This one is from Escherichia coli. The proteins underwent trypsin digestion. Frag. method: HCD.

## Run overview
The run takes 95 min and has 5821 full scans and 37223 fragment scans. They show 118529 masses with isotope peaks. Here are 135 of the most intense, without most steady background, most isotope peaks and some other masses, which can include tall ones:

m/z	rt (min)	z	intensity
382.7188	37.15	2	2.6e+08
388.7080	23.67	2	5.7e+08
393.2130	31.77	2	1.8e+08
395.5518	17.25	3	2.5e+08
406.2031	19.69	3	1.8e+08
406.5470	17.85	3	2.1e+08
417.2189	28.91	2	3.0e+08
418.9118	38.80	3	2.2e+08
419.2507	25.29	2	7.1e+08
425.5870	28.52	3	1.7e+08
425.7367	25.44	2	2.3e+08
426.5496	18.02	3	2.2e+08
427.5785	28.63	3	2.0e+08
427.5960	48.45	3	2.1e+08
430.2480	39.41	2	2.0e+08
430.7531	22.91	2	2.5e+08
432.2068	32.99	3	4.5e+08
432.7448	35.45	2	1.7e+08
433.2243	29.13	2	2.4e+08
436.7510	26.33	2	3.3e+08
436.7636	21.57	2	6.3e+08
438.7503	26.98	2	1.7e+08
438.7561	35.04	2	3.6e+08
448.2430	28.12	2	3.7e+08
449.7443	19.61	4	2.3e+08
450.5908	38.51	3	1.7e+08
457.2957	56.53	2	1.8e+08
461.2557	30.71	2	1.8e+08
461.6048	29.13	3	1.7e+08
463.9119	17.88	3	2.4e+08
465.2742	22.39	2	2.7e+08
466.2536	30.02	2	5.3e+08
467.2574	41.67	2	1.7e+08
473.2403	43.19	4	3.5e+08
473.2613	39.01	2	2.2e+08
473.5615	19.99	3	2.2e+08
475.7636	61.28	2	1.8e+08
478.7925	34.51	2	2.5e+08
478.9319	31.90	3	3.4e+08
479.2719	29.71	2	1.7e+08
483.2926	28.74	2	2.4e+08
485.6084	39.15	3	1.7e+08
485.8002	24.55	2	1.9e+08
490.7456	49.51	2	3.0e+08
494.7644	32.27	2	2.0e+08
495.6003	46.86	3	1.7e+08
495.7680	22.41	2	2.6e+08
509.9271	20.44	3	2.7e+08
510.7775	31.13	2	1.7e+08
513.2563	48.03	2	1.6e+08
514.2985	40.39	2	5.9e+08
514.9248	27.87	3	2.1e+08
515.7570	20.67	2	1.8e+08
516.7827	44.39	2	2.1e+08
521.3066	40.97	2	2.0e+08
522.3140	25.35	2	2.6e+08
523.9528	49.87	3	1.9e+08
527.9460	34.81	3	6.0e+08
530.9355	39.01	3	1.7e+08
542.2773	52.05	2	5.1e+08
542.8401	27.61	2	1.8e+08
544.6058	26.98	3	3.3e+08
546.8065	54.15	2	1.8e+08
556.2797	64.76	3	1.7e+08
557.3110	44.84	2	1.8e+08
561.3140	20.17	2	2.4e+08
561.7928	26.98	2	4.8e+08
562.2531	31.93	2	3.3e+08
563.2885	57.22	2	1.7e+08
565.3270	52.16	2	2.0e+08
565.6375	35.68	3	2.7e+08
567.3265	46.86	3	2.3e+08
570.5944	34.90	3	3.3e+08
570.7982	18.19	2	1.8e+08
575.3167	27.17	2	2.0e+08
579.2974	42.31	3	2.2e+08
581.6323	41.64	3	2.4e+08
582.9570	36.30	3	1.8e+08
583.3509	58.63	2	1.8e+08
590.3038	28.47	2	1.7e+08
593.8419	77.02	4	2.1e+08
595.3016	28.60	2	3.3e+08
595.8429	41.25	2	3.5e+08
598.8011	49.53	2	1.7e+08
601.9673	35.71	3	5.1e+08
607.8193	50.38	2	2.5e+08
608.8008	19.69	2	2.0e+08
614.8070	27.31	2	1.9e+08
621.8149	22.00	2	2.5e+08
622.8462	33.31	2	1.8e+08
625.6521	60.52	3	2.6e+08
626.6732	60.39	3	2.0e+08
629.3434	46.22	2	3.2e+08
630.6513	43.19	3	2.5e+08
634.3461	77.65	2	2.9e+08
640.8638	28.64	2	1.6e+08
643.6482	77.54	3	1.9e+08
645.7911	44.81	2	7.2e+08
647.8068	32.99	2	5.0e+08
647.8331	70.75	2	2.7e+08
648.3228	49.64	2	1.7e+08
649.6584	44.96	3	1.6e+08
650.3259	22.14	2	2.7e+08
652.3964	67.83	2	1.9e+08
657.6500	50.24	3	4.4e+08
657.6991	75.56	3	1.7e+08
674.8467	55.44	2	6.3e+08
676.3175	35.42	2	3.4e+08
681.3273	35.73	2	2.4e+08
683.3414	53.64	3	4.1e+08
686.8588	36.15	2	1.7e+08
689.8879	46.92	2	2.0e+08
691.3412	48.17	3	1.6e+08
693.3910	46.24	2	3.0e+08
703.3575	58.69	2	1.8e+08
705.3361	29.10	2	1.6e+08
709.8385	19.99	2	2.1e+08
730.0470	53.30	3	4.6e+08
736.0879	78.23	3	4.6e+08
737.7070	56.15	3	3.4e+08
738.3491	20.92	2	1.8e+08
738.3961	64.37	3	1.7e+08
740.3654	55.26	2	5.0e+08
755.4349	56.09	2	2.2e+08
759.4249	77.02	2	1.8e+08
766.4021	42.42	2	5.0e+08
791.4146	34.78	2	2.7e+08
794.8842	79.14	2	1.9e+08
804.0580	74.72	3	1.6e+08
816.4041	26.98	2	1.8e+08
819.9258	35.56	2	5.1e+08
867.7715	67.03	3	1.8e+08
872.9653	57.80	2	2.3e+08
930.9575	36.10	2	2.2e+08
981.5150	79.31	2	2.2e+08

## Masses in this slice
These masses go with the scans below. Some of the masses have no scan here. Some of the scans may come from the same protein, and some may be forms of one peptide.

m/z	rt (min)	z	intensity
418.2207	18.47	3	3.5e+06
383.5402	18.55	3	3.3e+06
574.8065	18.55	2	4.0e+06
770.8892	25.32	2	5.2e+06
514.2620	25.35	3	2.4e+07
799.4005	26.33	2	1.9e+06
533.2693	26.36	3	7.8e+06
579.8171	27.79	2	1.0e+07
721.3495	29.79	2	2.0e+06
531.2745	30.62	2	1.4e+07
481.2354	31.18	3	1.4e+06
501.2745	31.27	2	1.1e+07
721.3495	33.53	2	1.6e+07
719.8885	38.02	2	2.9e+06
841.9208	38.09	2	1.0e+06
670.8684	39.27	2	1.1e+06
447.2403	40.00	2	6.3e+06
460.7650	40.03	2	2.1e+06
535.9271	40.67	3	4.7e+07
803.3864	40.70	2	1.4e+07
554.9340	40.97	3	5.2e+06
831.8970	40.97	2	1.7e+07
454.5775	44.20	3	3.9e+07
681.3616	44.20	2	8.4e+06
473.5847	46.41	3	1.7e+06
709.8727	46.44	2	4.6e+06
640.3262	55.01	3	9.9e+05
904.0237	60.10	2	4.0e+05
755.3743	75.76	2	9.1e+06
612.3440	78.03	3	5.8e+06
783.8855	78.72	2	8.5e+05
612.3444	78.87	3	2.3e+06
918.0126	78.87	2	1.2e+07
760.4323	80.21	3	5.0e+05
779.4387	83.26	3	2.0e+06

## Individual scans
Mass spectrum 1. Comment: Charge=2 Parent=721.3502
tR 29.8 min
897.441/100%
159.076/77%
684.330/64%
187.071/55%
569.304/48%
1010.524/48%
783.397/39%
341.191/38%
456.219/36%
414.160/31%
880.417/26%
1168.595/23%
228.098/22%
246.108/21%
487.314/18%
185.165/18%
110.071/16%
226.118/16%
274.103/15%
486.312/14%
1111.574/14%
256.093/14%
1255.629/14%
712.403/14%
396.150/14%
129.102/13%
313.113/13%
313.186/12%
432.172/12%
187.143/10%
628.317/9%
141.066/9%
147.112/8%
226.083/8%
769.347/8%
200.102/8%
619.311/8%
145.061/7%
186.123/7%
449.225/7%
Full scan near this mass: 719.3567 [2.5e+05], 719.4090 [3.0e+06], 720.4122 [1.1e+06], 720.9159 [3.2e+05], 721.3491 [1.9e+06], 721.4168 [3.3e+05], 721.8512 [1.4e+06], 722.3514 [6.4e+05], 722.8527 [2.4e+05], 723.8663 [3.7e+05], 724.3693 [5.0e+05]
Hits:
1. DASGTINVDIDH[Carbamidomethyl]K - 75%
From: Protein YgiW (ygiW, P0ADU6), if the peptide is right
Peak identities:
- immonium H, 110.071
- y1-H2O+, 129.102
- SG internal, 145.061
- y1+, 147.112
- a2+, 159.076
- b2+, 187.071
- a3+, 246.108
- b3-H2O+, 256.093
- b3+, 274.103
- b4-H2O+, 313.113
- y2+, 341.191
- b5-H2O+, 414.160
- b5+, 432.172
- y7++, 449.225
- y3+, 456.219
- y4+, 569.304
- y11-H2O++, 619.311
- y11++, 628.317
- y5+, 684.330
- y6+, 783.397
- y7-NH3+, 880.417
- y7+, 897.441
- y8+, 1010.524
- y9+, 1111.574
- y10+, 1168.595
- y11+, 1255.629

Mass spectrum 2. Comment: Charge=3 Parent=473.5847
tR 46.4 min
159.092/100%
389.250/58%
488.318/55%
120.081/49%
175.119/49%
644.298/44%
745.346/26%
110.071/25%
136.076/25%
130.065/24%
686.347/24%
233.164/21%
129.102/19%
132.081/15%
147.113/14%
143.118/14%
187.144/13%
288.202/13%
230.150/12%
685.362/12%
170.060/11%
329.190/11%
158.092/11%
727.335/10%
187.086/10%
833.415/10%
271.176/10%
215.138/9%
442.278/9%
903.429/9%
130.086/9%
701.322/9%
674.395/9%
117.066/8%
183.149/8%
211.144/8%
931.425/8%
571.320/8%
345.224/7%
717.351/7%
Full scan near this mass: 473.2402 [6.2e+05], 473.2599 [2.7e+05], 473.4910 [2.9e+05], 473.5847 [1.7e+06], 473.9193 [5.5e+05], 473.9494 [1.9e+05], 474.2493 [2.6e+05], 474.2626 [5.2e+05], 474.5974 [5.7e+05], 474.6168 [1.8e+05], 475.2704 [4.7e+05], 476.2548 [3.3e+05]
Hits:
1. [Carbamidomethyl]-SLRDDTWVTLR - 70%
From: Protein YgiW (ygiW, P0ADU6), if the peptide is right
Peak identities:
- a1+, 117.066
- y1-NH3+, 158.092
- immonium W, 159.092
- y1+, 175.119
- TL-CO internal, 187.144
- TL internal, 215.138
- a2+, 230.150
- y2-NH3+, 271.176
- y2+, 288.202
- y5-NH3++, 329.190
- y3+, 389.250
- y4+, 488.318
- b5+, 644.298
- y5+, 674.395
- a6+, 717.351
- b6-H2O+, 727.335
- b6+, 745.346
- a7+, 903.429
- b7+, 931.425

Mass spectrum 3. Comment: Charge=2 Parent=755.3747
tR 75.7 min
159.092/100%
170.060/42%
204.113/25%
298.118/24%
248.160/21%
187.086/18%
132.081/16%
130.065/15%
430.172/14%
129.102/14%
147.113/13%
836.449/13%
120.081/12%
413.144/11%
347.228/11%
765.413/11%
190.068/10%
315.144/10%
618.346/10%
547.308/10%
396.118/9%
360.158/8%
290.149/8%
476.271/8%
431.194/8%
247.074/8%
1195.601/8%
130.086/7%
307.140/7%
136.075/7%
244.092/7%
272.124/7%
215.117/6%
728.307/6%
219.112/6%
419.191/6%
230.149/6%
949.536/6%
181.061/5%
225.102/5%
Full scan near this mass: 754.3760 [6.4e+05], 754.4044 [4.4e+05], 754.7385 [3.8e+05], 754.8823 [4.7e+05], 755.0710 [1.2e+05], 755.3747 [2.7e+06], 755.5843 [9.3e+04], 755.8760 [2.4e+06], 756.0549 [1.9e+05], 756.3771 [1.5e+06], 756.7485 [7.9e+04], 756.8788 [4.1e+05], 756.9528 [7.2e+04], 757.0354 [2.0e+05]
Hits:
1. WQDMLAFAAEVTK - 99%
From: ATP synthase subunit delta (atpH, P0ABA5)
Peak identities:
- immonium F, 120.081
- y1-H2O+, 129.102
- y1-NH3+, 130.086
- y1+, 147.113
- immonium W, 159.092
- AF internal, 219.112
- y2-H2O+, 230.149
- QD internal, 244.092
- DM internal, 247.074
- y2+, 248.160
- AAE internal, 272.124
- AFA internal, 290.149
- b2-NH3+, 298.118
- b2+, 315.144
- y3+, 347.228
- DML internal, 360.158
- b3-NH3+, 413.144
- FAAE internal, 419.191
- b3+, 430.172
- DMLA internal, 431.194
- y4+, 476.271
- y5+, 547.308
- y6+, 618.346
- b6-NH3+, 728.307
- y7+, 765.413
- y8+, 836.449
- y9+, 949.536
- y11+, 1195.601

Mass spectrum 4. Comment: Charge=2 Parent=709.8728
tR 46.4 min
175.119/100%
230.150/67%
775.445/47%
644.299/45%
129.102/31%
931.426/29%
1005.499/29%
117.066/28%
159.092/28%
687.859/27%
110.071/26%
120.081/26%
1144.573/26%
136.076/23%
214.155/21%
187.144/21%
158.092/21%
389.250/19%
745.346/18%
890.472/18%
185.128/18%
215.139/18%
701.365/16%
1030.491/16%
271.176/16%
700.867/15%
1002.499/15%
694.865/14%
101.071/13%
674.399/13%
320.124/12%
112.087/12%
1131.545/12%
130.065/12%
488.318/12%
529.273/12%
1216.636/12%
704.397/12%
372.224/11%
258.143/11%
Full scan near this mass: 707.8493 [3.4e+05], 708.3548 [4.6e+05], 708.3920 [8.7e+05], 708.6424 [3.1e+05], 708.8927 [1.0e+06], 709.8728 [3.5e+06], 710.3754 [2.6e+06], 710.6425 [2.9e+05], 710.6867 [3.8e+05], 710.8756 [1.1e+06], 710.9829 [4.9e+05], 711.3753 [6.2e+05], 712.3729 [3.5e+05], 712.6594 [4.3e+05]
Hits:
1. [Carbamidomethyl]-SLRDDTWVTLR - 75%
From: Protein YgiW (ygiW, P0ADU6), if the peptide is right
Peak identities:
- immonium R-NH3, 112.087
- a1+, 117.066
- y1-NH3+, 158.092
- immonium W, 159.092
- y1+, 175.119
- TL-CO internal, 187.144
- TL internal, 215.139
- a2+, 230.150
- b2+, 258.143
- y2-NH3+, 271.176
- y3-NH3+, 372.224
- y3+, 389.250
- y4+, 488.318
- b4+, 529.273
- b5+, 644.299
- y5+, 674.399
- precursor-H2O++, 700.867
- precursor-NH3++, 701.365
- b6+, 745.346
- y6+, 775.445
- y7+, 890.472
- b7+, 931.426
- a8+, 1002.499
- y8+, 1005.499
- b8+, 1030.491
- b9+, 1131.545
- y9-NH3+, 1144.573

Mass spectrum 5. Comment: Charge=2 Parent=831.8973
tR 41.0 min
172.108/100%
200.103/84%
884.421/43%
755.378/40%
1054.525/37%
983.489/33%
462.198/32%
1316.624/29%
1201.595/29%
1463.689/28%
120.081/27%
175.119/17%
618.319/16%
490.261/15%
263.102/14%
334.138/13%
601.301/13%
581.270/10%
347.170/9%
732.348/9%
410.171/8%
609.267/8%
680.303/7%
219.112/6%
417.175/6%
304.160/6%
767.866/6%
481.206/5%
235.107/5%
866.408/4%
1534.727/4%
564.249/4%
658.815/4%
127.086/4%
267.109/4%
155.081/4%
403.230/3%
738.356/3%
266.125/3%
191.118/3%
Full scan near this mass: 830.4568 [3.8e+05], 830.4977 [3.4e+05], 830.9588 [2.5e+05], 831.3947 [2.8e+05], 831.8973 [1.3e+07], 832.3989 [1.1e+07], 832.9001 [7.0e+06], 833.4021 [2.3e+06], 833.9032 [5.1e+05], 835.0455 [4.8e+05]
Hits:
1. [Carbamidomethyl]-AAFDFAVEHQSVER - 90%
From: ATP synthase subunit delta (atpH, P0ABA5)
Peak identities:
- immonium F, 120.081
- a2+, 172.108
- y1+, 175.119
- AF-CO internal, 191.118
- b2+, 200.103
- AF internal, 219.112
- FD-CO internal, 235.107
- FD internal, 263.102
- HQ internal, 266.125
- EH internal, 267.109
- y2+, 304.160
- AFD internal, 334.138
- b3+, 347.170
- y3+, 403.230
- FDF internal, 410.171
- b4+, 462.198
- AFDF internal, 481.206
- y4+, 490.261
- a5+, 581.270
- y10++, 601.301
- b5+, 609.267
- y5+, 618.319
- y11++, 658.815
- b6+, 680.303
- y12++, 732.348
- y6-NH3+, 738.356
- y6+, 755.378
- y13++, 767.866
- y7-H2O+, 866.408
- y7+, 884.421
- y8+, 983.489
- y9+, 1054.525
- y10+, 1201.595
- y11+, 1316.624
- y12+, 1463.689
- y13+, 1534.727

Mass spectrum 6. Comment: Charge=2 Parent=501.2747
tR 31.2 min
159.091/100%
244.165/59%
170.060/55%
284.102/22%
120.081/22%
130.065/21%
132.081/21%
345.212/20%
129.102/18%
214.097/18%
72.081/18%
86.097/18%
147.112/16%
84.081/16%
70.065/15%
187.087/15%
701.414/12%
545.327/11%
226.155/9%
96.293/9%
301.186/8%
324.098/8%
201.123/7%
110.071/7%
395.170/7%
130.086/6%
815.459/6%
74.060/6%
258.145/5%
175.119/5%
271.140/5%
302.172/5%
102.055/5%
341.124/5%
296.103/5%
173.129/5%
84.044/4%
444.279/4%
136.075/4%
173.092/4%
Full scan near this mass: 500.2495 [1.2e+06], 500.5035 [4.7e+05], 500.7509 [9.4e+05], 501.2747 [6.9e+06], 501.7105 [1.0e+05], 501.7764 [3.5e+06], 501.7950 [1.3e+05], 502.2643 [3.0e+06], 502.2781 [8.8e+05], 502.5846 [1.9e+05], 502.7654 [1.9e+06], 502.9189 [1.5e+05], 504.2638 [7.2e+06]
Hits:
1. WNGVTVTPK - 99%
From: Protein YgiW (ygiW, P0ADU6)
Peak identities:
- immonium P, 70.065
- immonium V, 72.081
- immonium T, 74.060
- immonium K-NH3, 84.081
- y1-H2O+, 129.102
- y1-NH3+, 130.086
- y1+, 147.112
- immonium W, 159.091
- VT-CO internal, 173.129
- VT internal, 201.123
- y2-H2O+, 226.155
- y2+, 244.165
- GVT internal, 258.145
- NGV internal, 271.140
- b2-NH3+, 284.102
- TVT internal, 302.172
- b3-NH3+, 341.124
- y3+, 345.212
- y4+, 444.279
- y5+, 545.327
- y7+, 701.414
- y8+, 815.459

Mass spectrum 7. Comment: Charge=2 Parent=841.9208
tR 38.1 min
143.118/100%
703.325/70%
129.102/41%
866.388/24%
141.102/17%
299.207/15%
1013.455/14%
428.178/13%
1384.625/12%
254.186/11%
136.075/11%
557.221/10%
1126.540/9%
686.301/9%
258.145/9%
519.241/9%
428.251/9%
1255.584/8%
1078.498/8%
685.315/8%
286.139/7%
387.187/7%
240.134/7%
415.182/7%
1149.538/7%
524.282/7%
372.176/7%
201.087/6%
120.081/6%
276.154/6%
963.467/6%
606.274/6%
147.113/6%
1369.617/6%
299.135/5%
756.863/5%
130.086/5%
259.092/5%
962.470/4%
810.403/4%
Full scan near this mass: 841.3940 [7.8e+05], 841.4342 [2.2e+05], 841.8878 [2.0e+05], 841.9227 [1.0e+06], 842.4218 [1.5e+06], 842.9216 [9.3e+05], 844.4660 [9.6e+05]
Hits:
1. [Carbamidomethyl]-IKEELFYPSNEEK - 90%
From: ATP-dependent RNA helicase RhlB (rhlB, Q8XAT4)
Peak identities:
- immonium F, 120.081
- y1-H2O+, 129.102
- y1-NH3+, 130.086
- immonium Y, 136.075
- a1+, 143.118
- y1+, 147.113
- y2-H2O+, 258.145
- EE internal, 259.092
- y2+, 276.154
- PSN internal, 299.135
- b2+, 299.207
- EEL internal, 372.176
- y3-H2O+, 387.187
- PSNE internal, 428.178
- b3+, 428.251
- y4+, 519.241
- PSNEE internal, 557.221
- y5+, 606.274
- y6-H2O+, 685.315
- y6-NH3+, 686.301
- y6+, 703.325
- y12++, 756.863
- y7+, 866.388
- y8+, 1013.455
- y9+, 1126.540
- y10+, 1255.584
- y11+, 1384.625

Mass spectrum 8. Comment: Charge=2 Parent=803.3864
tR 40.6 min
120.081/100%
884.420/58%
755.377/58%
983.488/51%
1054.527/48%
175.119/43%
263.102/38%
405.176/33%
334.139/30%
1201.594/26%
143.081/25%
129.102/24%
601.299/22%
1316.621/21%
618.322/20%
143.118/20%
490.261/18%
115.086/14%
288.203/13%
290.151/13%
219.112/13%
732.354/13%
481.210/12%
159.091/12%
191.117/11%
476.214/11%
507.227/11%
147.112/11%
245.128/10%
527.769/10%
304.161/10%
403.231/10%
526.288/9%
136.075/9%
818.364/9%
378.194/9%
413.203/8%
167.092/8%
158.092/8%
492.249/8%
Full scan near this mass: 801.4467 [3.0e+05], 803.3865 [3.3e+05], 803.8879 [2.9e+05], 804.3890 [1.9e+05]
Relative to scan 5, this peptide measures about 57.02 Da lighter. The peaks in common include that scan's y6+, y7+, y8+, y9+, y10+, y10++, y11+ and y12++. Shifted by that mass: that scan's b2+ to 143.081, b3+ to 290.151, b4+ to 405.176.
Hits:
1. AAFDFAVEHQSVER - 99%
From: ATP synthase subunit delta (atpH, P0ABA5)
Peak identities:
- a2+, 115.086
- immonium F, 120.081
- b2+, 143.081
- y1-NH3+, 158.092
- y1+, 175.119
- AF-CO internal, 191.117
- AF internal, 219.112
- FD internal, 263.102
- b3+, 290.151
- y2+, 304.161
- AFD internal, 334.139
- y3+, 403.231
- b4+, 405.176
- AFDF internal, 481.210
- y4+, 490.261
- y8++, 492.249
- y9++, 527.769
- y10++, 601.299
- y5+, 618.322
- y12++, 732.354
- y6+, 755.377
- y7+, 884.420
- y8+, 983.488
- y9+, 1054.527
- y10+, 1201.594
- y11+, 1316.621

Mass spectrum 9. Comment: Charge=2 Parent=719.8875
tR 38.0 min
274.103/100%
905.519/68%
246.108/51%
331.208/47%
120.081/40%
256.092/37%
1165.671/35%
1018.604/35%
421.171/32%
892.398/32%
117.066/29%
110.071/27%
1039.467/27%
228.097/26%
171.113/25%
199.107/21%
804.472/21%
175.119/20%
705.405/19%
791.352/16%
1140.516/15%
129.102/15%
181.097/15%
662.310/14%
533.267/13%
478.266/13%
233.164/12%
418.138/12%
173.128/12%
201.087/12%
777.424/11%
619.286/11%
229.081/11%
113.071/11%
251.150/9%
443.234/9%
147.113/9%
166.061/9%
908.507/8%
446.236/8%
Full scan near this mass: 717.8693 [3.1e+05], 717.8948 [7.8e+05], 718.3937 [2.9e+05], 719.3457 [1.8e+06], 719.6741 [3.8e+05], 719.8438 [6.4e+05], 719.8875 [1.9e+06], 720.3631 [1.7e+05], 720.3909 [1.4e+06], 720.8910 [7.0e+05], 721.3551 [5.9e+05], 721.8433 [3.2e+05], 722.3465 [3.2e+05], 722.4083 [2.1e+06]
Hits:
1. [Carbamidomethyl]-SEFITVARPYAK - 70%
From: ATP synthase subunit delta (atpH, P0ABA5), if the peptide is right
Peak identities:
- a1+, 117.066
- immonium F, 120.081
- y1-H2O+, 129.102
- y1+, 147.113
- VA internal, 171.113
- a2+, 246.108
- b2-H2O+, 256.092
- b2+, 274.103
- b3+, 421.171
- y4+, 478.266
- y6+, 705.405
- y7+, 804.472
- y8+, 905.519
- y9+, 1018.604
- y10+, 1165.671

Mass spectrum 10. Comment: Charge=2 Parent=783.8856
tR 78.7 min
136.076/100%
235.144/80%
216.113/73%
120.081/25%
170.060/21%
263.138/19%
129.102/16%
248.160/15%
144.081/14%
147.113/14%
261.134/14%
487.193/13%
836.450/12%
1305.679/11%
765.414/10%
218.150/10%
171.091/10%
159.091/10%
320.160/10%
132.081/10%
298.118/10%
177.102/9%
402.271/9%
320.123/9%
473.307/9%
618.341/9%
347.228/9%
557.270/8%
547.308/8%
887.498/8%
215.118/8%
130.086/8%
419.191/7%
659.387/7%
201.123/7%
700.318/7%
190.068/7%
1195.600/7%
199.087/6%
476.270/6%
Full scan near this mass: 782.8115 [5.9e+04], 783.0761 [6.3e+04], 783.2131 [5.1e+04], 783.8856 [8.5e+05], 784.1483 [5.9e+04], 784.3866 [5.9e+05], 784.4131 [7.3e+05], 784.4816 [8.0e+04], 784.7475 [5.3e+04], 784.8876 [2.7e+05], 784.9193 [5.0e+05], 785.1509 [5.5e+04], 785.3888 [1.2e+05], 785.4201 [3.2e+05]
Relative to scan 3, this peptide measures about 57.02 Da heavier. Shared peaks include scan 3's y2+, y3+, y4+, y5+, y6+, y7+, y8+ and y11+. Moved by the same mass: that scan's b3+ to 487.193.
Hits:
1. [Carbamidomethyl]-WQDMLAFAAEVTK - 70%
From: ATP synthase subunit delta (atpH, P0ABA5), if the peptide is right
Peak identities:
- immonium F, 120.081
- y1-H2O+, 129.102
- y1-NH3+, 130.086
- y1+, 147.113
- immonium W, 159.091
- a1+, 216.113
- y2+, 248.160
- y3+, 347.228
- FAAE internal, 419.191
- y4+, 476.270
- b3+, 487.193
- y5+, 547.308
- y6+, 618.341
- y7+, 765.414
- y8+, 836.450
- y11+, 1195.600

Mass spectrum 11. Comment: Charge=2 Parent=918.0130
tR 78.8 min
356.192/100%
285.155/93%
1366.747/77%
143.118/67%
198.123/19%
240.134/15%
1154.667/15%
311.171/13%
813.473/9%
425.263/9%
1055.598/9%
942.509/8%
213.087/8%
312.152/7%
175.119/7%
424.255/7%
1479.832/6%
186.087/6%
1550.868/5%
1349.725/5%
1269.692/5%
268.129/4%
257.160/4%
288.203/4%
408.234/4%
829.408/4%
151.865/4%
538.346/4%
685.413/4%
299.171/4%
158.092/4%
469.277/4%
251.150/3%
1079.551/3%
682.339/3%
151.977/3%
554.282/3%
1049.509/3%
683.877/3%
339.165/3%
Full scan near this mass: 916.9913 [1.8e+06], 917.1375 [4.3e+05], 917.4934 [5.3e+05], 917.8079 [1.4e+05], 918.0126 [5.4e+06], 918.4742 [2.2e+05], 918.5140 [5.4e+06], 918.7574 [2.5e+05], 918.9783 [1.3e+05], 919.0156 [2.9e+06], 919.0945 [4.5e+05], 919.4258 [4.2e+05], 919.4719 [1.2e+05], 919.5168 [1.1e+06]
Hits:
1. [Carbamidomethyl]-LNALPDVLEQFIHLR - 55%
From: ATP synthase subunit delta (atpH, P0ABA5), if the peptide is right
Peak identities:
- a1+, 143.118
- y1-NH3+, 158.092
- y1+, 175.119
- NA internal, 186.087
- PD internal, 213.087
- IH internal, 251.150
- a2+, 257.160
- b2-NH3+, 268.129
- b2+, 285.155
- y2+, 288.203
- NAL internal, 299.171
- b3-NH3+, 339.165
- b3+, 356.192
- y3-NH3+, 408.234
- y3+, 425.263
- b4+, 469.277
- y4+, 538.346
- PDVLE internal, 554.282
- PDVLEQ internal, 682.339
- y11++, 683.877
- y5+, 685.413
- y6+, 813.473
- y7+, 942.509
- y8+, 1055.598
- y9+, 1154.667
- y10+, 1269.692
- y11-NH3+, 1349.725
- y11+, 1366.747
- y12+, 1479.832
- y13+, 1550.868

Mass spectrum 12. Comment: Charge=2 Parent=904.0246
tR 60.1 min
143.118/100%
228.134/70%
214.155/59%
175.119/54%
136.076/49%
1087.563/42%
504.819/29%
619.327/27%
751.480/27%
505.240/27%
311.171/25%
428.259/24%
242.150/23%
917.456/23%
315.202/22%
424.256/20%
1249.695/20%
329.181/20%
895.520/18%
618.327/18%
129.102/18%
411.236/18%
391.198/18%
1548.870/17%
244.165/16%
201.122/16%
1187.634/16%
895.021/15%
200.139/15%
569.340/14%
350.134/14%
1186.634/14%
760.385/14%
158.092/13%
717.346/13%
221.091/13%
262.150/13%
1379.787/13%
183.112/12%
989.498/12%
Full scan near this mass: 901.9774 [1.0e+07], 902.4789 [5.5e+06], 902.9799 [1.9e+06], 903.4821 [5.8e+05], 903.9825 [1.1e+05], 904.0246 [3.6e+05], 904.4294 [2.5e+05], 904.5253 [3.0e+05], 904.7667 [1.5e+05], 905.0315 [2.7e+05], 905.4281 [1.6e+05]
Hits:
1. [Carbamidomethyl]-AISLVEETRPLLPGVR - 35%
From: Hexitol phosphatase B (hxpB, P77247), if the peptide is right
Peak identities:
- y1-NH3+, 158.092
- y1+, 175.119
- IS-H2O internal, 183.112
- IS internal, 201.122
- a2+, 214.155
- b2+, 242.150
- b3-H2O+, 311.171
- b3+, 329.181
- y4-NH3+, 411.236
- b4-H2O+, 424.256
- y4+, 428.259
- y9++, 504.819
- y10++, 569.340
- y7+, 751.480
- precursor-H2O++, 895.021
- precursor-H2O++ isotope, 895.520
- b12+, 1379.787
- y14-NH3+, 1548.870

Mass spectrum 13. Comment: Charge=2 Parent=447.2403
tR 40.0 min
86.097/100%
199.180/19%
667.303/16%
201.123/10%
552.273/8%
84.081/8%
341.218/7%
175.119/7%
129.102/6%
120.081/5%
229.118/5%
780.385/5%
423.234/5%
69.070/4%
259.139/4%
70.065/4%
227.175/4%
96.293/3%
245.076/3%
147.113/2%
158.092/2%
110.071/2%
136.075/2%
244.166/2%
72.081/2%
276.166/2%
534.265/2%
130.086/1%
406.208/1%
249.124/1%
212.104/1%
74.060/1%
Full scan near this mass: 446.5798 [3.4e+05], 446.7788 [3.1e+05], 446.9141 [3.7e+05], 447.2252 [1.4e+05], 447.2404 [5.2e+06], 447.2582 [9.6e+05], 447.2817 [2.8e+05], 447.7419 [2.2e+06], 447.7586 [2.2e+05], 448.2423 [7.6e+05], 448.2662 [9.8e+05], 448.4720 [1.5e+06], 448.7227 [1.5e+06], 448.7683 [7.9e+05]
Hits:
1. ILDEFTR - 99%
From: ATP-dependent RNA helicase RhlB (rhlB, Q8XAT4)
Peak identities:
- immonium T, 74.060
- immonium L/I, 86.097
- immonium F, 120.081
- y1-NH3+, 158.092
- y1+, 175.119
- a2+, 199.180
- LD-CO internal, 201.123
- b2+, 227.175
- LD internal, 229.118
- DE internal, 245.076
- FT internal, 249.124
- y2-NH3+, 259.139
- y2+, 276.166
- y3-NH3+, 406.208
- y3+, 423.234
- y4-H2O+, 534.265
- y4+, 552.273
- y5+, 667.303
- y6+, 780.385

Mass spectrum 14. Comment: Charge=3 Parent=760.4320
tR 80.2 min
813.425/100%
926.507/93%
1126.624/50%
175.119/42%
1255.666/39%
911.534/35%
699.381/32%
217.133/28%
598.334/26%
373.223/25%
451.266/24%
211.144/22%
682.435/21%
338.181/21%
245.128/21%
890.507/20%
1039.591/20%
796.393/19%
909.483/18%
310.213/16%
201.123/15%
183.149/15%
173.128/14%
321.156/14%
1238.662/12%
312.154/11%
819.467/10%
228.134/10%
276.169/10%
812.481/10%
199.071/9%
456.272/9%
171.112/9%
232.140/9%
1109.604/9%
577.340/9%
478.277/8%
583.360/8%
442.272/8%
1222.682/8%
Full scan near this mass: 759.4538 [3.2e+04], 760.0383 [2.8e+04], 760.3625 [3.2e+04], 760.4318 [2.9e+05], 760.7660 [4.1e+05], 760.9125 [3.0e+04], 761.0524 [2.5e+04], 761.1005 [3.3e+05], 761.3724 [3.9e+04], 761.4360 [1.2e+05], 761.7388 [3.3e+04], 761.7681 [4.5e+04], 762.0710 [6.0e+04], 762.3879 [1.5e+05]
Hits:
1. PFKPLVTAGIESLLNTFLYR - 99%
From: Ubiquinone biosynthesis accessory factor UbiJ (ubiJ, P0ADP7)
Peak identities:
- GI internal, 171.112
- VT-CO internal, 173.128
- y1+, 175.119
- PL-CO internal, 183.149
- VT internal, 201.123
- PL internal, 211.144
- a2+, 217.133
- LN internal, 228.134
- b2+, 245.128
- FK internal, 276.169
- PLV internal, 310.213
- y2-NH3+, 321.156
- y2+, 338.181
- b3+, 373.223
- y3+, 451.266
- b9++, 456.272
- b5+, 583.360
- y4+, 598.334
- y5+, 699.381
- y6-NH3+, 796.393
- y6+, 813.425
- y7-NH3+, 909.483
- b9+, 911.534
- y7+, 926.507
- y8+, 1039.591
- y9-NH3+, 1109.604
- y9+, 1126.624
- b12-H2O+, 1222.682
- y10+, 1255.666

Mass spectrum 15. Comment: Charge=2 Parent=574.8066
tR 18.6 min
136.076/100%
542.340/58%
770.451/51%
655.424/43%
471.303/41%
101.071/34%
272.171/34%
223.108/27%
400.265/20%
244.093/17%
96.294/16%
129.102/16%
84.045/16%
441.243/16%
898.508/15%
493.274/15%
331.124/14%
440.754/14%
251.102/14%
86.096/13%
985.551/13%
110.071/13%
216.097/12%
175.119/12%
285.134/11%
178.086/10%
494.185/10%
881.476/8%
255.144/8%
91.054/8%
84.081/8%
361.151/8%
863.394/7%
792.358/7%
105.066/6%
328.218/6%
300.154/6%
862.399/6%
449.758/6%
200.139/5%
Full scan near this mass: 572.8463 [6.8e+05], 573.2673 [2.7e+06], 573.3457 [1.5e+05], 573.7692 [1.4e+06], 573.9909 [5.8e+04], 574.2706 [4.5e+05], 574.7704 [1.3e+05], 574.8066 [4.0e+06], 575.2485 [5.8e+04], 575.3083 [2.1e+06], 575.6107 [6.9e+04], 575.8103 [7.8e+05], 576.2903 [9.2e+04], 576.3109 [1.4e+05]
Hits:
1. YSQDLAAKPR - 99%
From: GTPase Obg (obg, Q8X9K7)
Peak identities:
- immonium Q-NH3, 84.045
- immonium K-NH3, 84.081
- immonium L/I, 86.096
- immonium Q, 101.071
- immonium Y, 136.076
- y1+, 175.119
- AK internal, 200.139
- SQ internal, 216.097
- a2+, 223.108
- QD internal, 244.093
- b2+, 251.102
- y2-NH3+, 255.144
- y2+, 272.171
- DLA internal, 300.154
- y6++, 328.218
- SQD internal, 331.124
- b3-H2O+, 361.151
- y3+, 400.265
- y8-H2O++, 440.754
- y8-NH3++, 441.243
- y8++, 449.758
- y4+, 471.303
- y9++, 493.274
- b4+, 494.185
- y5+, 542.340
- y6+, 655.424
- y7+, 770.451
- y8-NH3+, 881.476
- y8+, 898.508

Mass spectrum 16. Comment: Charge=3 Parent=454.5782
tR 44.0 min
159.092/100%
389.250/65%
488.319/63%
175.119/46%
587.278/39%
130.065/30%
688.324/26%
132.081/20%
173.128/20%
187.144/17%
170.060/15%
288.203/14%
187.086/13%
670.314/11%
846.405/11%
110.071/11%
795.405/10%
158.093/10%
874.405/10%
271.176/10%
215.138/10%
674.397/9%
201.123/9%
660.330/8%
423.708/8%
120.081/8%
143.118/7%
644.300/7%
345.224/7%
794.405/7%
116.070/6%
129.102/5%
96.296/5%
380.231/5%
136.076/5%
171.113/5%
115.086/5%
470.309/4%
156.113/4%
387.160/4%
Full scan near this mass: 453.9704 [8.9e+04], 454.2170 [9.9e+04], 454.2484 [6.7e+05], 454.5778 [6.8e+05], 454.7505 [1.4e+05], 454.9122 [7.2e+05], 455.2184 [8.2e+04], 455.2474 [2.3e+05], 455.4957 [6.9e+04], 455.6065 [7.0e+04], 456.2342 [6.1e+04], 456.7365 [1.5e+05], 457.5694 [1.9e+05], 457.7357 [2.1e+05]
Hits:
1. SLRDDTWVTLR - 99%
From: Protein YgiW (ygiW, P0ADU6)
Peak identities:
- y1-NH3+, 158.093
- immonium W, 159.092
- a2+, 173.128
- y1+, 175.119
- TL-CO internal, 187.144
- b2+, 201.123
- TL internal, 215.138
- y2-NH3+, 271.176
- y2+, 288.203
- RDD internal, 387.160
- y3+, 389.250
- y4-H2O+, 470.309
- y4+, 488.319
- b5+, 587.278
- a6+, 660.330
- b6-H2O+, 670.314
- y5+, 674.397
- b6+, 688.324
- a7+, 846.405
- b7+, 874.405

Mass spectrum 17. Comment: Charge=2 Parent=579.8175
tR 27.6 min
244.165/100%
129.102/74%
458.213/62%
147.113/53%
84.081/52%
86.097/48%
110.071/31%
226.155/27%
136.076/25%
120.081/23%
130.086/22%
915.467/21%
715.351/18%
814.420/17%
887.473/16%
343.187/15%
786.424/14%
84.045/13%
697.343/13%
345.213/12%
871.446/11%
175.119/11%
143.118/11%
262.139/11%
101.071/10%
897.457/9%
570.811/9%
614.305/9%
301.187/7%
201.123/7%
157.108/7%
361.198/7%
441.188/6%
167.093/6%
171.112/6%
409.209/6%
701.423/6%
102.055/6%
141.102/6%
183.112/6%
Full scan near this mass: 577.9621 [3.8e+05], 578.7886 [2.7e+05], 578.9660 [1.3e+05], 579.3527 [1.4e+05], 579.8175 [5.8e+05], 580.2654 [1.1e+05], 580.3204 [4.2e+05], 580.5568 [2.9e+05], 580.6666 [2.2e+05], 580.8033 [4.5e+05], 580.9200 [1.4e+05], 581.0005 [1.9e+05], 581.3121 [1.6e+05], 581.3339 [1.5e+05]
Against scan 6, the neutral mass is about 157.09 Da heavier. The peaks in common include scan 6's y1+, y2+, y3+ and y7+.
Hits:
1. RWN[Deamidated]GVTVTPK - 99%
From: Protein YgiW (ygiW, P0ADU6)
Peak identities:
- immonium K-NH3, 84.081
- y1-H2O+, 129.102
- y1-NH3+, 130.086
- y1+, 147.113
- VT-H2O internal, 183.112
- VT internal, 201.123
- y2-H2O+, 226.155
- y2+, 244.165
- b2+, 343.187
- y3+, 345.213
- b3-NH3+, 441.188
- b3+, 458.213
- precursor-H2O++, 570.811
- b5+, 614.305
- b6-H2O+, 697.343
- y7+, 701.423
- b6+, 715.351
- a7+, 786.424
- b7+, 814.420
- a8+, 887.473
- b8-H2O+, 897.457
- b8+, 915.467

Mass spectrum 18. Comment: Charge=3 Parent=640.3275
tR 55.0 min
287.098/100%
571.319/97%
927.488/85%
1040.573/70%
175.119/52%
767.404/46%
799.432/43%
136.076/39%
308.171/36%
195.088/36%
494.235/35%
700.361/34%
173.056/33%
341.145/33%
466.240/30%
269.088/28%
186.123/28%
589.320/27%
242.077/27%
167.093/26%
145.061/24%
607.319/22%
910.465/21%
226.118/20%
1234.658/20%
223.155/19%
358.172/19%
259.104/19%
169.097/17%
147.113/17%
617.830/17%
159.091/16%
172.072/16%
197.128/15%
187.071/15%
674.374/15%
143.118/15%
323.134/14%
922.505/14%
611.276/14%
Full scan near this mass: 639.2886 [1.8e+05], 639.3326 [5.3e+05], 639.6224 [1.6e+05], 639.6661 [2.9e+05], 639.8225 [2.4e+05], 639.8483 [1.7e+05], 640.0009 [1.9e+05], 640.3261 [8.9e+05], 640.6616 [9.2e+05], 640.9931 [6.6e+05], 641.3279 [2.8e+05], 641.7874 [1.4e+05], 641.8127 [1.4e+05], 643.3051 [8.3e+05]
Hits:
1. N[Deamidated]GNVGEIGHIQVEPLGER - 55%
2. NGN[Deamidated]VGEIGHIQVEPLGER - 40%
The site of the modification is ambiguous.
From: N-acetylglucosamine repressor (nagC, P0AF22)
Peak identities under the best match:
- a2+, 145.061
- GH-CO internal, 167.093
- GN internal, 172.072
- b2+, 173.056
- y1+, 175.119
- GE internal, 187.071
- GH internal, 195.088
- a3+, 259.104
- b3-H2O+, 269.088
- b3+, 287.098
- IGH internal, 308.171
- y5+, 571.319
- y10++, 589.320
- y11++, 617.830
- y12++, 674.374
- y6+, 700.361
- y14++, 767.404
- y7+, 799.432
- y8-NH3+, 910.465
- y8+, 927.488
- y9+, 1040.573
- y11+, 1234.658

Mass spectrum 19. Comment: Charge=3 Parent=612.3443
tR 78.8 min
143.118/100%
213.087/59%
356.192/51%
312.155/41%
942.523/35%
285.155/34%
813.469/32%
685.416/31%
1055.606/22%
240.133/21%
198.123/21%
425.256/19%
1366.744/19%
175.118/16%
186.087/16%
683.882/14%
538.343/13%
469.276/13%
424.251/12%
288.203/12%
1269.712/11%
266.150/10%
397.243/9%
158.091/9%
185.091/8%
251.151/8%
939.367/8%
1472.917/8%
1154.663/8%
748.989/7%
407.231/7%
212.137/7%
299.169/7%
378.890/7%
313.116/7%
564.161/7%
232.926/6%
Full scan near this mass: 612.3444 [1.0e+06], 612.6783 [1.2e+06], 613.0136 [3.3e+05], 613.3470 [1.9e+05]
Hits:
1. [Carbamidomethyl]-LNALPDVLEQFIHLR - 75%
From: ATP synthase subunit delta (atpH, P0ABA5), if the peptide is right
Peak identities:
- a1+, 143.118
- y1-NH3+, 158.091
- y1+, 175.118
- PD-CO internal, 185.091
- NA internal, 186.087
- PD internal, 213.087
- IH internal, 251.151
- b2+, 285.155
- y2+, 288.203
- NAL internal, 299.169
- PDV internal, 312.155
- b3+, 356.192
- y3+, 425.256
- b4+, 469.276
- y4+, 538.343
- y11++, 683.882
- y5+, 685.416
- y6+, 813.469
- y7+, 942.523
- y8+, 1055.606
- y9+, 1154.663
- y10+, 1269.712
- y11+, 1366.744

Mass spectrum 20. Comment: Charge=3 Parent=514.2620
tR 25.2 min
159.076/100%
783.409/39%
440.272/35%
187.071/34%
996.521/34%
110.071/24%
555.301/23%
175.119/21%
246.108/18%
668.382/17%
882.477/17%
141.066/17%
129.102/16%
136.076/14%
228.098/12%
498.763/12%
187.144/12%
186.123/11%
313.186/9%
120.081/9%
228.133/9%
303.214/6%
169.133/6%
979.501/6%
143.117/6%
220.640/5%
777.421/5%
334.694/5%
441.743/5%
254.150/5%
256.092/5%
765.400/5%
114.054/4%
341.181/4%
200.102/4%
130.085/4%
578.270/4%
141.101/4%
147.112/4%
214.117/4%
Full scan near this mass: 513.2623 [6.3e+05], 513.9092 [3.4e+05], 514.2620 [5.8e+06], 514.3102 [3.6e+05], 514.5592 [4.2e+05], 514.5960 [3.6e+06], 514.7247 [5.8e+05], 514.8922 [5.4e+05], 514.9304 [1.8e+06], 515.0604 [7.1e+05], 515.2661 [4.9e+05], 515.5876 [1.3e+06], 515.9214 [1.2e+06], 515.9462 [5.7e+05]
Hits:
1. DASGTINVDIDHKR - 99%
From: Protein YgiW (ygiW, P0ADU6)
Peak identities:
- immonium H, 110.071
- a2+, 159.076
- y1+, 175.119
- NV-CO internal, 186.123
- b2+, 187.071
- NV internal, 214.117
- y3++, 220.640
- IN internal, 228.133
- a3+, 246.108
- b3-H2O+, 256.092
- y2+, 303.214
- y5++, 334.694
- y3+, 440.272
- y7++, 441.743
- y8++, 498.763
- y4+, 555.301
- y5+, 668.382
- y6-H2O+, 765.400
- y6+, 783.409
- y7+, 882.477
- y8-NH3+, 979.501
- y8+, 996.521

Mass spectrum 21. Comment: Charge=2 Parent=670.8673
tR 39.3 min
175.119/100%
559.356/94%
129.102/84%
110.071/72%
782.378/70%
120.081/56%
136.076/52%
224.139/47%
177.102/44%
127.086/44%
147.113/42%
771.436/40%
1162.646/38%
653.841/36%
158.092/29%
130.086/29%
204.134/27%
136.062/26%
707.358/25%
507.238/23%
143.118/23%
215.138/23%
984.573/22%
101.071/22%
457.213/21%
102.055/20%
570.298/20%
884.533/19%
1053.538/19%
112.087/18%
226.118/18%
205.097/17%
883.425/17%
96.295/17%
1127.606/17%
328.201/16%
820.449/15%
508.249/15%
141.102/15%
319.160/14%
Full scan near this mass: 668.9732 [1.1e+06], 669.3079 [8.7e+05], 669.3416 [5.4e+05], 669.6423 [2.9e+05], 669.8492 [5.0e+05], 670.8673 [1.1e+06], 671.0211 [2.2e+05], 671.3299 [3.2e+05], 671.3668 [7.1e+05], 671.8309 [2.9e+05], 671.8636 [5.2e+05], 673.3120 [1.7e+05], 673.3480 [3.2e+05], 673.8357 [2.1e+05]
Hits:
1. [Carbamidomethyl]-RNELPDTLGLR - 85%
From: Hexitol phosphatase B (hxpB, P77247)
Peak identities:
- immonium E, 102.055
- immonium R-NH3, 112.087
- y1-NH3+, 158.092
- y1+, 175.119
- y3-NH3+, 328.201
- b3+, 457.213
- y5+, 559.356
- b4+, 570.298
- y7+, 771.436
- b6+, 782.378
- b7+, 883.425
- b9+, 1053.538
- y10+, 1127.606

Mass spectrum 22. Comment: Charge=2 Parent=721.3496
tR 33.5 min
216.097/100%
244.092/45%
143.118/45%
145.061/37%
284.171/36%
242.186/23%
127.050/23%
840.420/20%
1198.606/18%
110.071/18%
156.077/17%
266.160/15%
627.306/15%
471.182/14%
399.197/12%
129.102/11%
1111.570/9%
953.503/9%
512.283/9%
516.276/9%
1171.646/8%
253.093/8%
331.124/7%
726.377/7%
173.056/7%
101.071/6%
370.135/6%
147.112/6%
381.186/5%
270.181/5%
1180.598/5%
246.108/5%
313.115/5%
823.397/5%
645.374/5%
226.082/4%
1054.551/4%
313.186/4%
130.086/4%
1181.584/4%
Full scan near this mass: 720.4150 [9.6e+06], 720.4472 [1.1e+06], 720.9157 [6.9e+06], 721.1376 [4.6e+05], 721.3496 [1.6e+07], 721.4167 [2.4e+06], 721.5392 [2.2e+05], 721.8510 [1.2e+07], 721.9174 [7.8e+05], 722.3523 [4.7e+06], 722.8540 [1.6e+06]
Hits:
1. [Carbamidomethyl]-DASGTINVDIDHK - 85%
From: Protein YgiW (ygiW, P0ADU6)
Peak identities:
- immonium H, 110.071
- y1-H2O+, 129.102
- y1-NH3+, 130.086
- a1+, 145.061
- y1+, 147.112
- b1+, 173.056
- a2+, 216.097
- b2-H2O+, 226.082
- b2+, 244.092
- SGT internal, 246.108
- DH internal, 253.093
- y2-H2O+, 266.160
- y2+, 284.171
- b3-H2O+, 313.115
- b3+, 331.124
- b4-H2O+, 370.135
- y3-H2O+, 381.186
- y3+, 399.197
- b5-H2O+, 471.182
- y4+, 512.283
- y5+, 627.306
- y6+, 726.377
- y7-NH3+, 823.397
- y7+, 840.420
- y8+, 953.503
- y9+, 1054.551
- y10+, 1111.570
- y11-H2O+, 1180.598
- y11-NH3+, 1181.584
- y11+, 1198.606

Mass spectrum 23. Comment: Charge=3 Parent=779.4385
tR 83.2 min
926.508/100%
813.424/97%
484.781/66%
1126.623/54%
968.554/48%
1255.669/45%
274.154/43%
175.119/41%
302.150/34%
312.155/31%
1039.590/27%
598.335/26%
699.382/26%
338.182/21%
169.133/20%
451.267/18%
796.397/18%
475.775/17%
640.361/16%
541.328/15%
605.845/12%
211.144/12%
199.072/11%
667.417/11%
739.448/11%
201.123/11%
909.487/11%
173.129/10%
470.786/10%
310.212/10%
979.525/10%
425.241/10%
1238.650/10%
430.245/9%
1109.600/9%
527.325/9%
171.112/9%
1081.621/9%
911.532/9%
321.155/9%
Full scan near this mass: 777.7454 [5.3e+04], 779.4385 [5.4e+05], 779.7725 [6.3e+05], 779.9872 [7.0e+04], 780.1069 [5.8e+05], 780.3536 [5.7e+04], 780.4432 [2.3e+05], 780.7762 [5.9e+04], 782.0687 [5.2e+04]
Relative to scan 14, this peptide measures about 57.02 Da heavier. The peaks in common include scan 14's y3+, y4+, y5+, y6+, y7+, y8+, y9+ and y10+. Shifted by that mass, divided by the ion's charge: that scan's b2+ to 302.150, b3+ to 430.245, b9+ to 968.554, b9++ to 484.781.
Hits:
1. [Carbamidomethyl]-PFKPLVTAGIESLLNTFLYR - 65%
From: Ubiquinone biosynthesis accessory factor UbiJ (ubiJ, P0ADP7), if the peptide is right
Peak identities:
- GI internal, 171.112
- VT-CO internal, 173.129
- y1+, 175.119
- VT internal, 201.123
- PL internal, 211.144
- a2+, 274.154
- b2+, 302.150
- PLV internal, 310.212
- y2-NH3+, 321.155
- y2+, 338.182
- b3+, 430.245
- y3+, 451.267
- b9-H2O++, 475.775
- b9++, 484.781
- b10++, 541.328
- y4+, 598.335
- b11++, 605.845
- b12-H2O++, 640.361
- y5+, 699.382
- b6+, 739.448
- y6-NH3+, 796.397
- y6+, 813.424
- y7-NH3+, 909.487
- b8+, 911.532
- y7+, 926.508
- b9+, 968.554
- y8+, 1039.590
- y9-NH3+, 1109.600
- y9+, 1126.623
- y10-NH3+, 1238.650
- y10+, 1255.669

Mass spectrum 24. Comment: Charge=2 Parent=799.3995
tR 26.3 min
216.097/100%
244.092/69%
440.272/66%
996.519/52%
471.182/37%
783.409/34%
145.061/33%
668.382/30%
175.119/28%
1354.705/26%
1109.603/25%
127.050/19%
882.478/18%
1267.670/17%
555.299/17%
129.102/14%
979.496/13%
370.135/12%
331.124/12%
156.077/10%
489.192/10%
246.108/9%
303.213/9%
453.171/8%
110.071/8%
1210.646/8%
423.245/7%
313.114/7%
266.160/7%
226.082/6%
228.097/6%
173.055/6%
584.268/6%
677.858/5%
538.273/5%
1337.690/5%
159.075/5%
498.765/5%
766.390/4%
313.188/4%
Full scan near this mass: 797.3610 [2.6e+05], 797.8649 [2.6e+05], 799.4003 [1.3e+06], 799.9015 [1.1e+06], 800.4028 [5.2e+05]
Compared with scan 20, this peptide measures about 57.02 Da heavier. Shared peaks include scan 20's y2+, y3+, y4+, y5+, y6+, y7+, y8+ and y8++. Shifted by that mass: scan 20's b2+ to 244.092.
Hits:
1. [Carbamidomethyl]-DASGTINVDIDHKR - 90%
From: Protein YgiW (ygiW, P0ADU6)
Peak identities:
- immonium H, 110.071
- a1+, 145.061
- AS internal, 159.075
- b1+, 173.055
- y1+, 175.119
- a2+, 216.097
- b2-H2O+, 226.082
- SGT-H2O internal, 228.097
- b2+, 244.092
- SGT internal, 246.108
- HK internal, 266.160
- y2+, 303.213
- b3-H2O+, 313.114
- b3+, 331.124
- b4-H2O+, 370.135
- y3-NH3+, 423.245
- y3+, 440.272
- b5-H2O+, 471.182
- b5+, 489.192
- y8++, 498.765
- y4-NH3+, 538.273
- y4+, 555.299
- b6-H2O+, 584.268
- y5+, 668.382
- y12++, 677.858
- y6-NH3+, 766.390
- y6+, 783.409
- y7+, 882.478
- y8-NH3+, 979.496
- y8+, 996.519
- y9+, 1109.603
- y10+, 1210.646
- y11+, 1267.670
- y12-NH3+, 1337.690
- y12+, 1354.705

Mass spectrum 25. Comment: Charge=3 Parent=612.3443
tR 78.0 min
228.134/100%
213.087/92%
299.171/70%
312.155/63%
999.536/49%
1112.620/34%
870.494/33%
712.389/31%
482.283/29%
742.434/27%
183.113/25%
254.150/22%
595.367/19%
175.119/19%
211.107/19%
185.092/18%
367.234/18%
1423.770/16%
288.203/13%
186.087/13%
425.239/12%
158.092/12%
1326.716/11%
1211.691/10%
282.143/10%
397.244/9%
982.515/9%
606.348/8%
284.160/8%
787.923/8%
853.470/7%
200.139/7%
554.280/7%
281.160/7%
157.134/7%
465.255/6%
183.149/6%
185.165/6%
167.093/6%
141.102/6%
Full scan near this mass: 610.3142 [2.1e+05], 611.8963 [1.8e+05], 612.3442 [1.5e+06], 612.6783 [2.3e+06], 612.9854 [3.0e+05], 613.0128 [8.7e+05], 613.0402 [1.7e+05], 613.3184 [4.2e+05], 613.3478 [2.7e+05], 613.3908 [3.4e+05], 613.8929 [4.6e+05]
Hits:
1. LNALPDVLEQFIH[Carbamidomethyl]LR - 90%
From: ATP synthase subunit delta (atpH, P0ABA5)
Peak identities:
- y1-NH3+, 158.092
- y1+, 175.119
- PD-CO internal, 185.092
- NA internal, 186.087
- a2+, 200.139
- b2-NH3+, 211.107
- PD internal, 213.087
- b2+, 228.134
- b3-H2O+, 281.160
- b3-NH3+, 282.143
- y2+, 288.203
- b3+, 299.171
- PDV internal, 312.155
- LPDV internal, 425.239
- y3-NH3+, 465.255
- y3+, 482.283
- PDVLE internal, 554.280
- y4+, 595.367
- y9++, 606.348
- y11++, 712.389
- y5+, 742.434
- y6-NH3+, 853.470
- y6+, 870.494
- y7-NH3+, 982.515
- y7+, 999.536
- y8+, 1112.620
- y9+, 1211.691
- y10+, 1326.716
- y11+, 1423.770

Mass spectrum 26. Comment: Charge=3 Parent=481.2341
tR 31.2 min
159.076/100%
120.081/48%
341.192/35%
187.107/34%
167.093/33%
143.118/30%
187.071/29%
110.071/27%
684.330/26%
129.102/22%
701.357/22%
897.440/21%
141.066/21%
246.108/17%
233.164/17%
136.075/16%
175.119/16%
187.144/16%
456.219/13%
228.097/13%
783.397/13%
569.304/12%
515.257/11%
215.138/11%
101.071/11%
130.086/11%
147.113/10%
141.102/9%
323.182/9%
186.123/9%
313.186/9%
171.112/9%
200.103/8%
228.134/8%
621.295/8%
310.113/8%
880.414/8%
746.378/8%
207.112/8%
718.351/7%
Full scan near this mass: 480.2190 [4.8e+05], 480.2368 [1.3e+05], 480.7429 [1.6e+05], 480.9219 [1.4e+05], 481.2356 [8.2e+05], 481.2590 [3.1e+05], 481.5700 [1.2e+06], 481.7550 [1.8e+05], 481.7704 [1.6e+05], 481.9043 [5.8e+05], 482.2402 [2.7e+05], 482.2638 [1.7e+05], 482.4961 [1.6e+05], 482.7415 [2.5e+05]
Compared with scan 20, this peptide measures about 99.08 Da lighter. Recurring here: that scan's b2+. Moved by the same mass: that scan's y3+ to 341.192 (y2+ here), y4+ to 456.219 (y3+ here), y5+ to 569.304 (y4+ here), y6+ to 684.330 (y5+ here), y7+ to 783.397 (y6+ here).
Hits:
1. DASGTINVDIDH[Carbamidomethyl]K - 75%
From: Protein YgiW (ygiW, P0ADU6), if the peptide is right
Peak identities:
- immonium H, 110.071
- y1-H2O+, 129.102
- y1-NH3+, 130.086
- y1+, 147.113
- a2+, 159.076
- b2+, 187.071
- TI-CO internal, 187.144
- TI internal, 215.138
- IN internal, 228.134
- a3+, 246.108
- DH[Carbamidomethyl] internal, 310.113
- y2-H2O+, 323.182
- y2+, 341.192
- y3+, 456.219
- y4+, 569.304
- y5+, 684.330
- y6+, 783.397
- y7-NH3+, 880.414
- y7+, 897.440

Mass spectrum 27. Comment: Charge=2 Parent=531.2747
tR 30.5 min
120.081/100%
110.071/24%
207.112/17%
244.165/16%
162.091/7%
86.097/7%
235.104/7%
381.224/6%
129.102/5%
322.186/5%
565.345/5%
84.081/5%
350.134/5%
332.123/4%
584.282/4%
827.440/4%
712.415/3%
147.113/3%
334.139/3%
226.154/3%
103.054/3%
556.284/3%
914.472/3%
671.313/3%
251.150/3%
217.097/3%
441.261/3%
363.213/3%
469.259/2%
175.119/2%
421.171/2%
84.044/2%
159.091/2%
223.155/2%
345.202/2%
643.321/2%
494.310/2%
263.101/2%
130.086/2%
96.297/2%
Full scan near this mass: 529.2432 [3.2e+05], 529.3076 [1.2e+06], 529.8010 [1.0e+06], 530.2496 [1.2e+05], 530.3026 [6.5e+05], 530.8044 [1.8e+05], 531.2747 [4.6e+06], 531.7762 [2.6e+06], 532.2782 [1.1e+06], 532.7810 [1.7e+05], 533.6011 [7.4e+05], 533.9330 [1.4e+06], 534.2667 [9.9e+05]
Hits:
1. FSDFALHPK - 99%
From: ATP-dependent RNA helicase RhlB (rhlB, Q8XAT4)
Peak identities:
- immonium K-NH3, 84.081
- immonium L/I, 86.097
- immonium H, 110.071
- immonium F, 120.081
- y1-H2O+, 129.102
- y1-NH3+, 130.086
- y1+, 147.113
- a2+, 207.112
- b2-H2O+, 217.097
- LH-CO internal, 223.155
- y2-H2O+, 226.154
- b2+, 235.104
- y2+, 244.165
- LH internal, 251.150
- DF internal, 263.101
- ALH internal, 322.186
- b3-H2O+, 332.123
- DFA internal, 334.139
- b3+, 350.134
- y3-H2O+, 363.213
- y3+, 381.224
- SDFA internal, 421.171
- FALH internal, 469.259
- y4+, 494.310
- y5+, 565.345
- y6+, 712.415
- y7+, 827.440
- y8+, 914.472

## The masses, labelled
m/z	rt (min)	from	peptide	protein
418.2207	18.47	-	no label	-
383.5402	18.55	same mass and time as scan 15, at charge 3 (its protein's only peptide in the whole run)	YSQDLAAKPR	obg (rests on one peptide)
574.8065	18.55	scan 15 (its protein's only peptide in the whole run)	YSQDLAAKPR	obg (rests on one peptide)
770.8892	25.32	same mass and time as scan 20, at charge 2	DASGTINVDIDHKR	ygiW
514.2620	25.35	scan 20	DASGTINVDIDHKR	ygiW
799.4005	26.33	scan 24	[Carbamidomethyl]-DASGTINVDIDHKR	ygiW
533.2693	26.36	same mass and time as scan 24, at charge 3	[Carbamidomethyl]-DASGTINVDIDHKR	ygiW
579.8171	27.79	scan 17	RWN[Deamidated]GVTVTPK	ygiW
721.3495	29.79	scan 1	DASGTINVDIDH[Carbamidomethyl]K (uncertain)	ygiW, if the peptide is right
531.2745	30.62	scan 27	FSDFALHPK	rhlB
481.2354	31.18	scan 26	DASGTINVDIDH[Carbamidomethyl]K (uncertain)	ygiW, if the peptide is right
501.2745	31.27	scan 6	WNGVTVTPK	ygiW
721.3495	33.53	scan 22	[Carbamidomethyl]-DASGTINVDIDHK	ygiW
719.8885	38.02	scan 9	[Carbamidomethyl]-SEFITVARPYAK (uncertain)	atpH, if the peptide is right
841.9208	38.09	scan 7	[Carbamidomethyl]-IKEELFYPSNEEK	rhlB
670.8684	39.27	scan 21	[Carbamidomethyl]-RNELPDTLGLR	hxpB
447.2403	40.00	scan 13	ILDEFTR	rhlB
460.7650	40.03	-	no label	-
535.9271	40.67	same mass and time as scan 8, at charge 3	AAFDFAVEHQSVER	atpH
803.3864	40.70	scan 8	AAFDFAVEHQSVER	atpH
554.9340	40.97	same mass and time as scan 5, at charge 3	[Carbamidomethyl]-AAFDFAVEHQSVER	atpH
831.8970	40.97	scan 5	[Carbamidomethyl]-AAFDFAVEHQSVER	atpH
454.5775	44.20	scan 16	SLRDDTWVTLR	ygiW
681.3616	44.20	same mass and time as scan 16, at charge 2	SLRDDTWVTLR	ygiW
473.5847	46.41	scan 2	[Carbamidomethyl]-SLRDDTWVTLR (uncertain)	ygiW, if the peptide is right
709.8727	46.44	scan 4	[Carbamidomethyl]-SLRDDTWVTLR (uncertain)	ygiW, if the peptide is right
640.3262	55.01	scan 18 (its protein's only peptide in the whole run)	N[Deamidated]GNVGEIGHIQVEPLGER (site uncertain)	nagC (rests on one peptide)
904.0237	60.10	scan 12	[Carbamidomethyl]-AISLVEETRPLLPGVR (only a guess)	hxpB, if the peptide is right
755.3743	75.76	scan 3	WQDMLAFAAEVTK	atpH
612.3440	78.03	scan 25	LNALPDVLEQFIH[Carbamidomethyl]LR	atpH
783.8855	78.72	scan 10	[Carbamidomethyl]-WQDMLAFAAEVTK (uncertain)	atpH, if the peptide is right
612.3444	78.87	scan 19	[Carbamidomethyl]-LNALPDVLEQFIHLR (uncertain)	atpH, if the peptide is right
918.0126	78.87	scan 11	[Carbamidomethyl]-LNALPDVLEQFIHLR (uncertain)	atpH, if the peptide is right
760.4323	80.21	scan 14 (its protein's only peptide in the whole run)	PFKPLVTAGIESLLNTFLYR	ubiJ (rests on one peptide)
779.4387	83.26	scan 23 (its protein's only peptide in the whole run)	[Carbamidomethyl]-PFKPLVTAGIESLLNTFLYR (uncertain)	ubiJ, if the peptide is right (rests on one peptide)

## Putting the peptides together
- Scans 3, 5, 8 and 25: 3 peptides of ATP synthase subunit delta (atpH, P0ABA5). These scans cover residues 14-40 and 86-100 of its 177 residues. Scans 9, 10, 11 and 19 may belong here too.
- Scans 6, 16, 17, 20, 22 and 24: 5 peptides of Protein YgiW (ygiW, P0ADU6). These scans cover residues 54-64 and 80-102 of its 130 residues. Scans 1, 2, 4 and 26 may belong here too.
- Scans 7, 13 and 27: 3 peptides of ATP-dependent RNA helicase RhlB (rhlB, Q8XAT4). These scans cover residues 11-19, 231-243 and 298-304 of its 421 residues.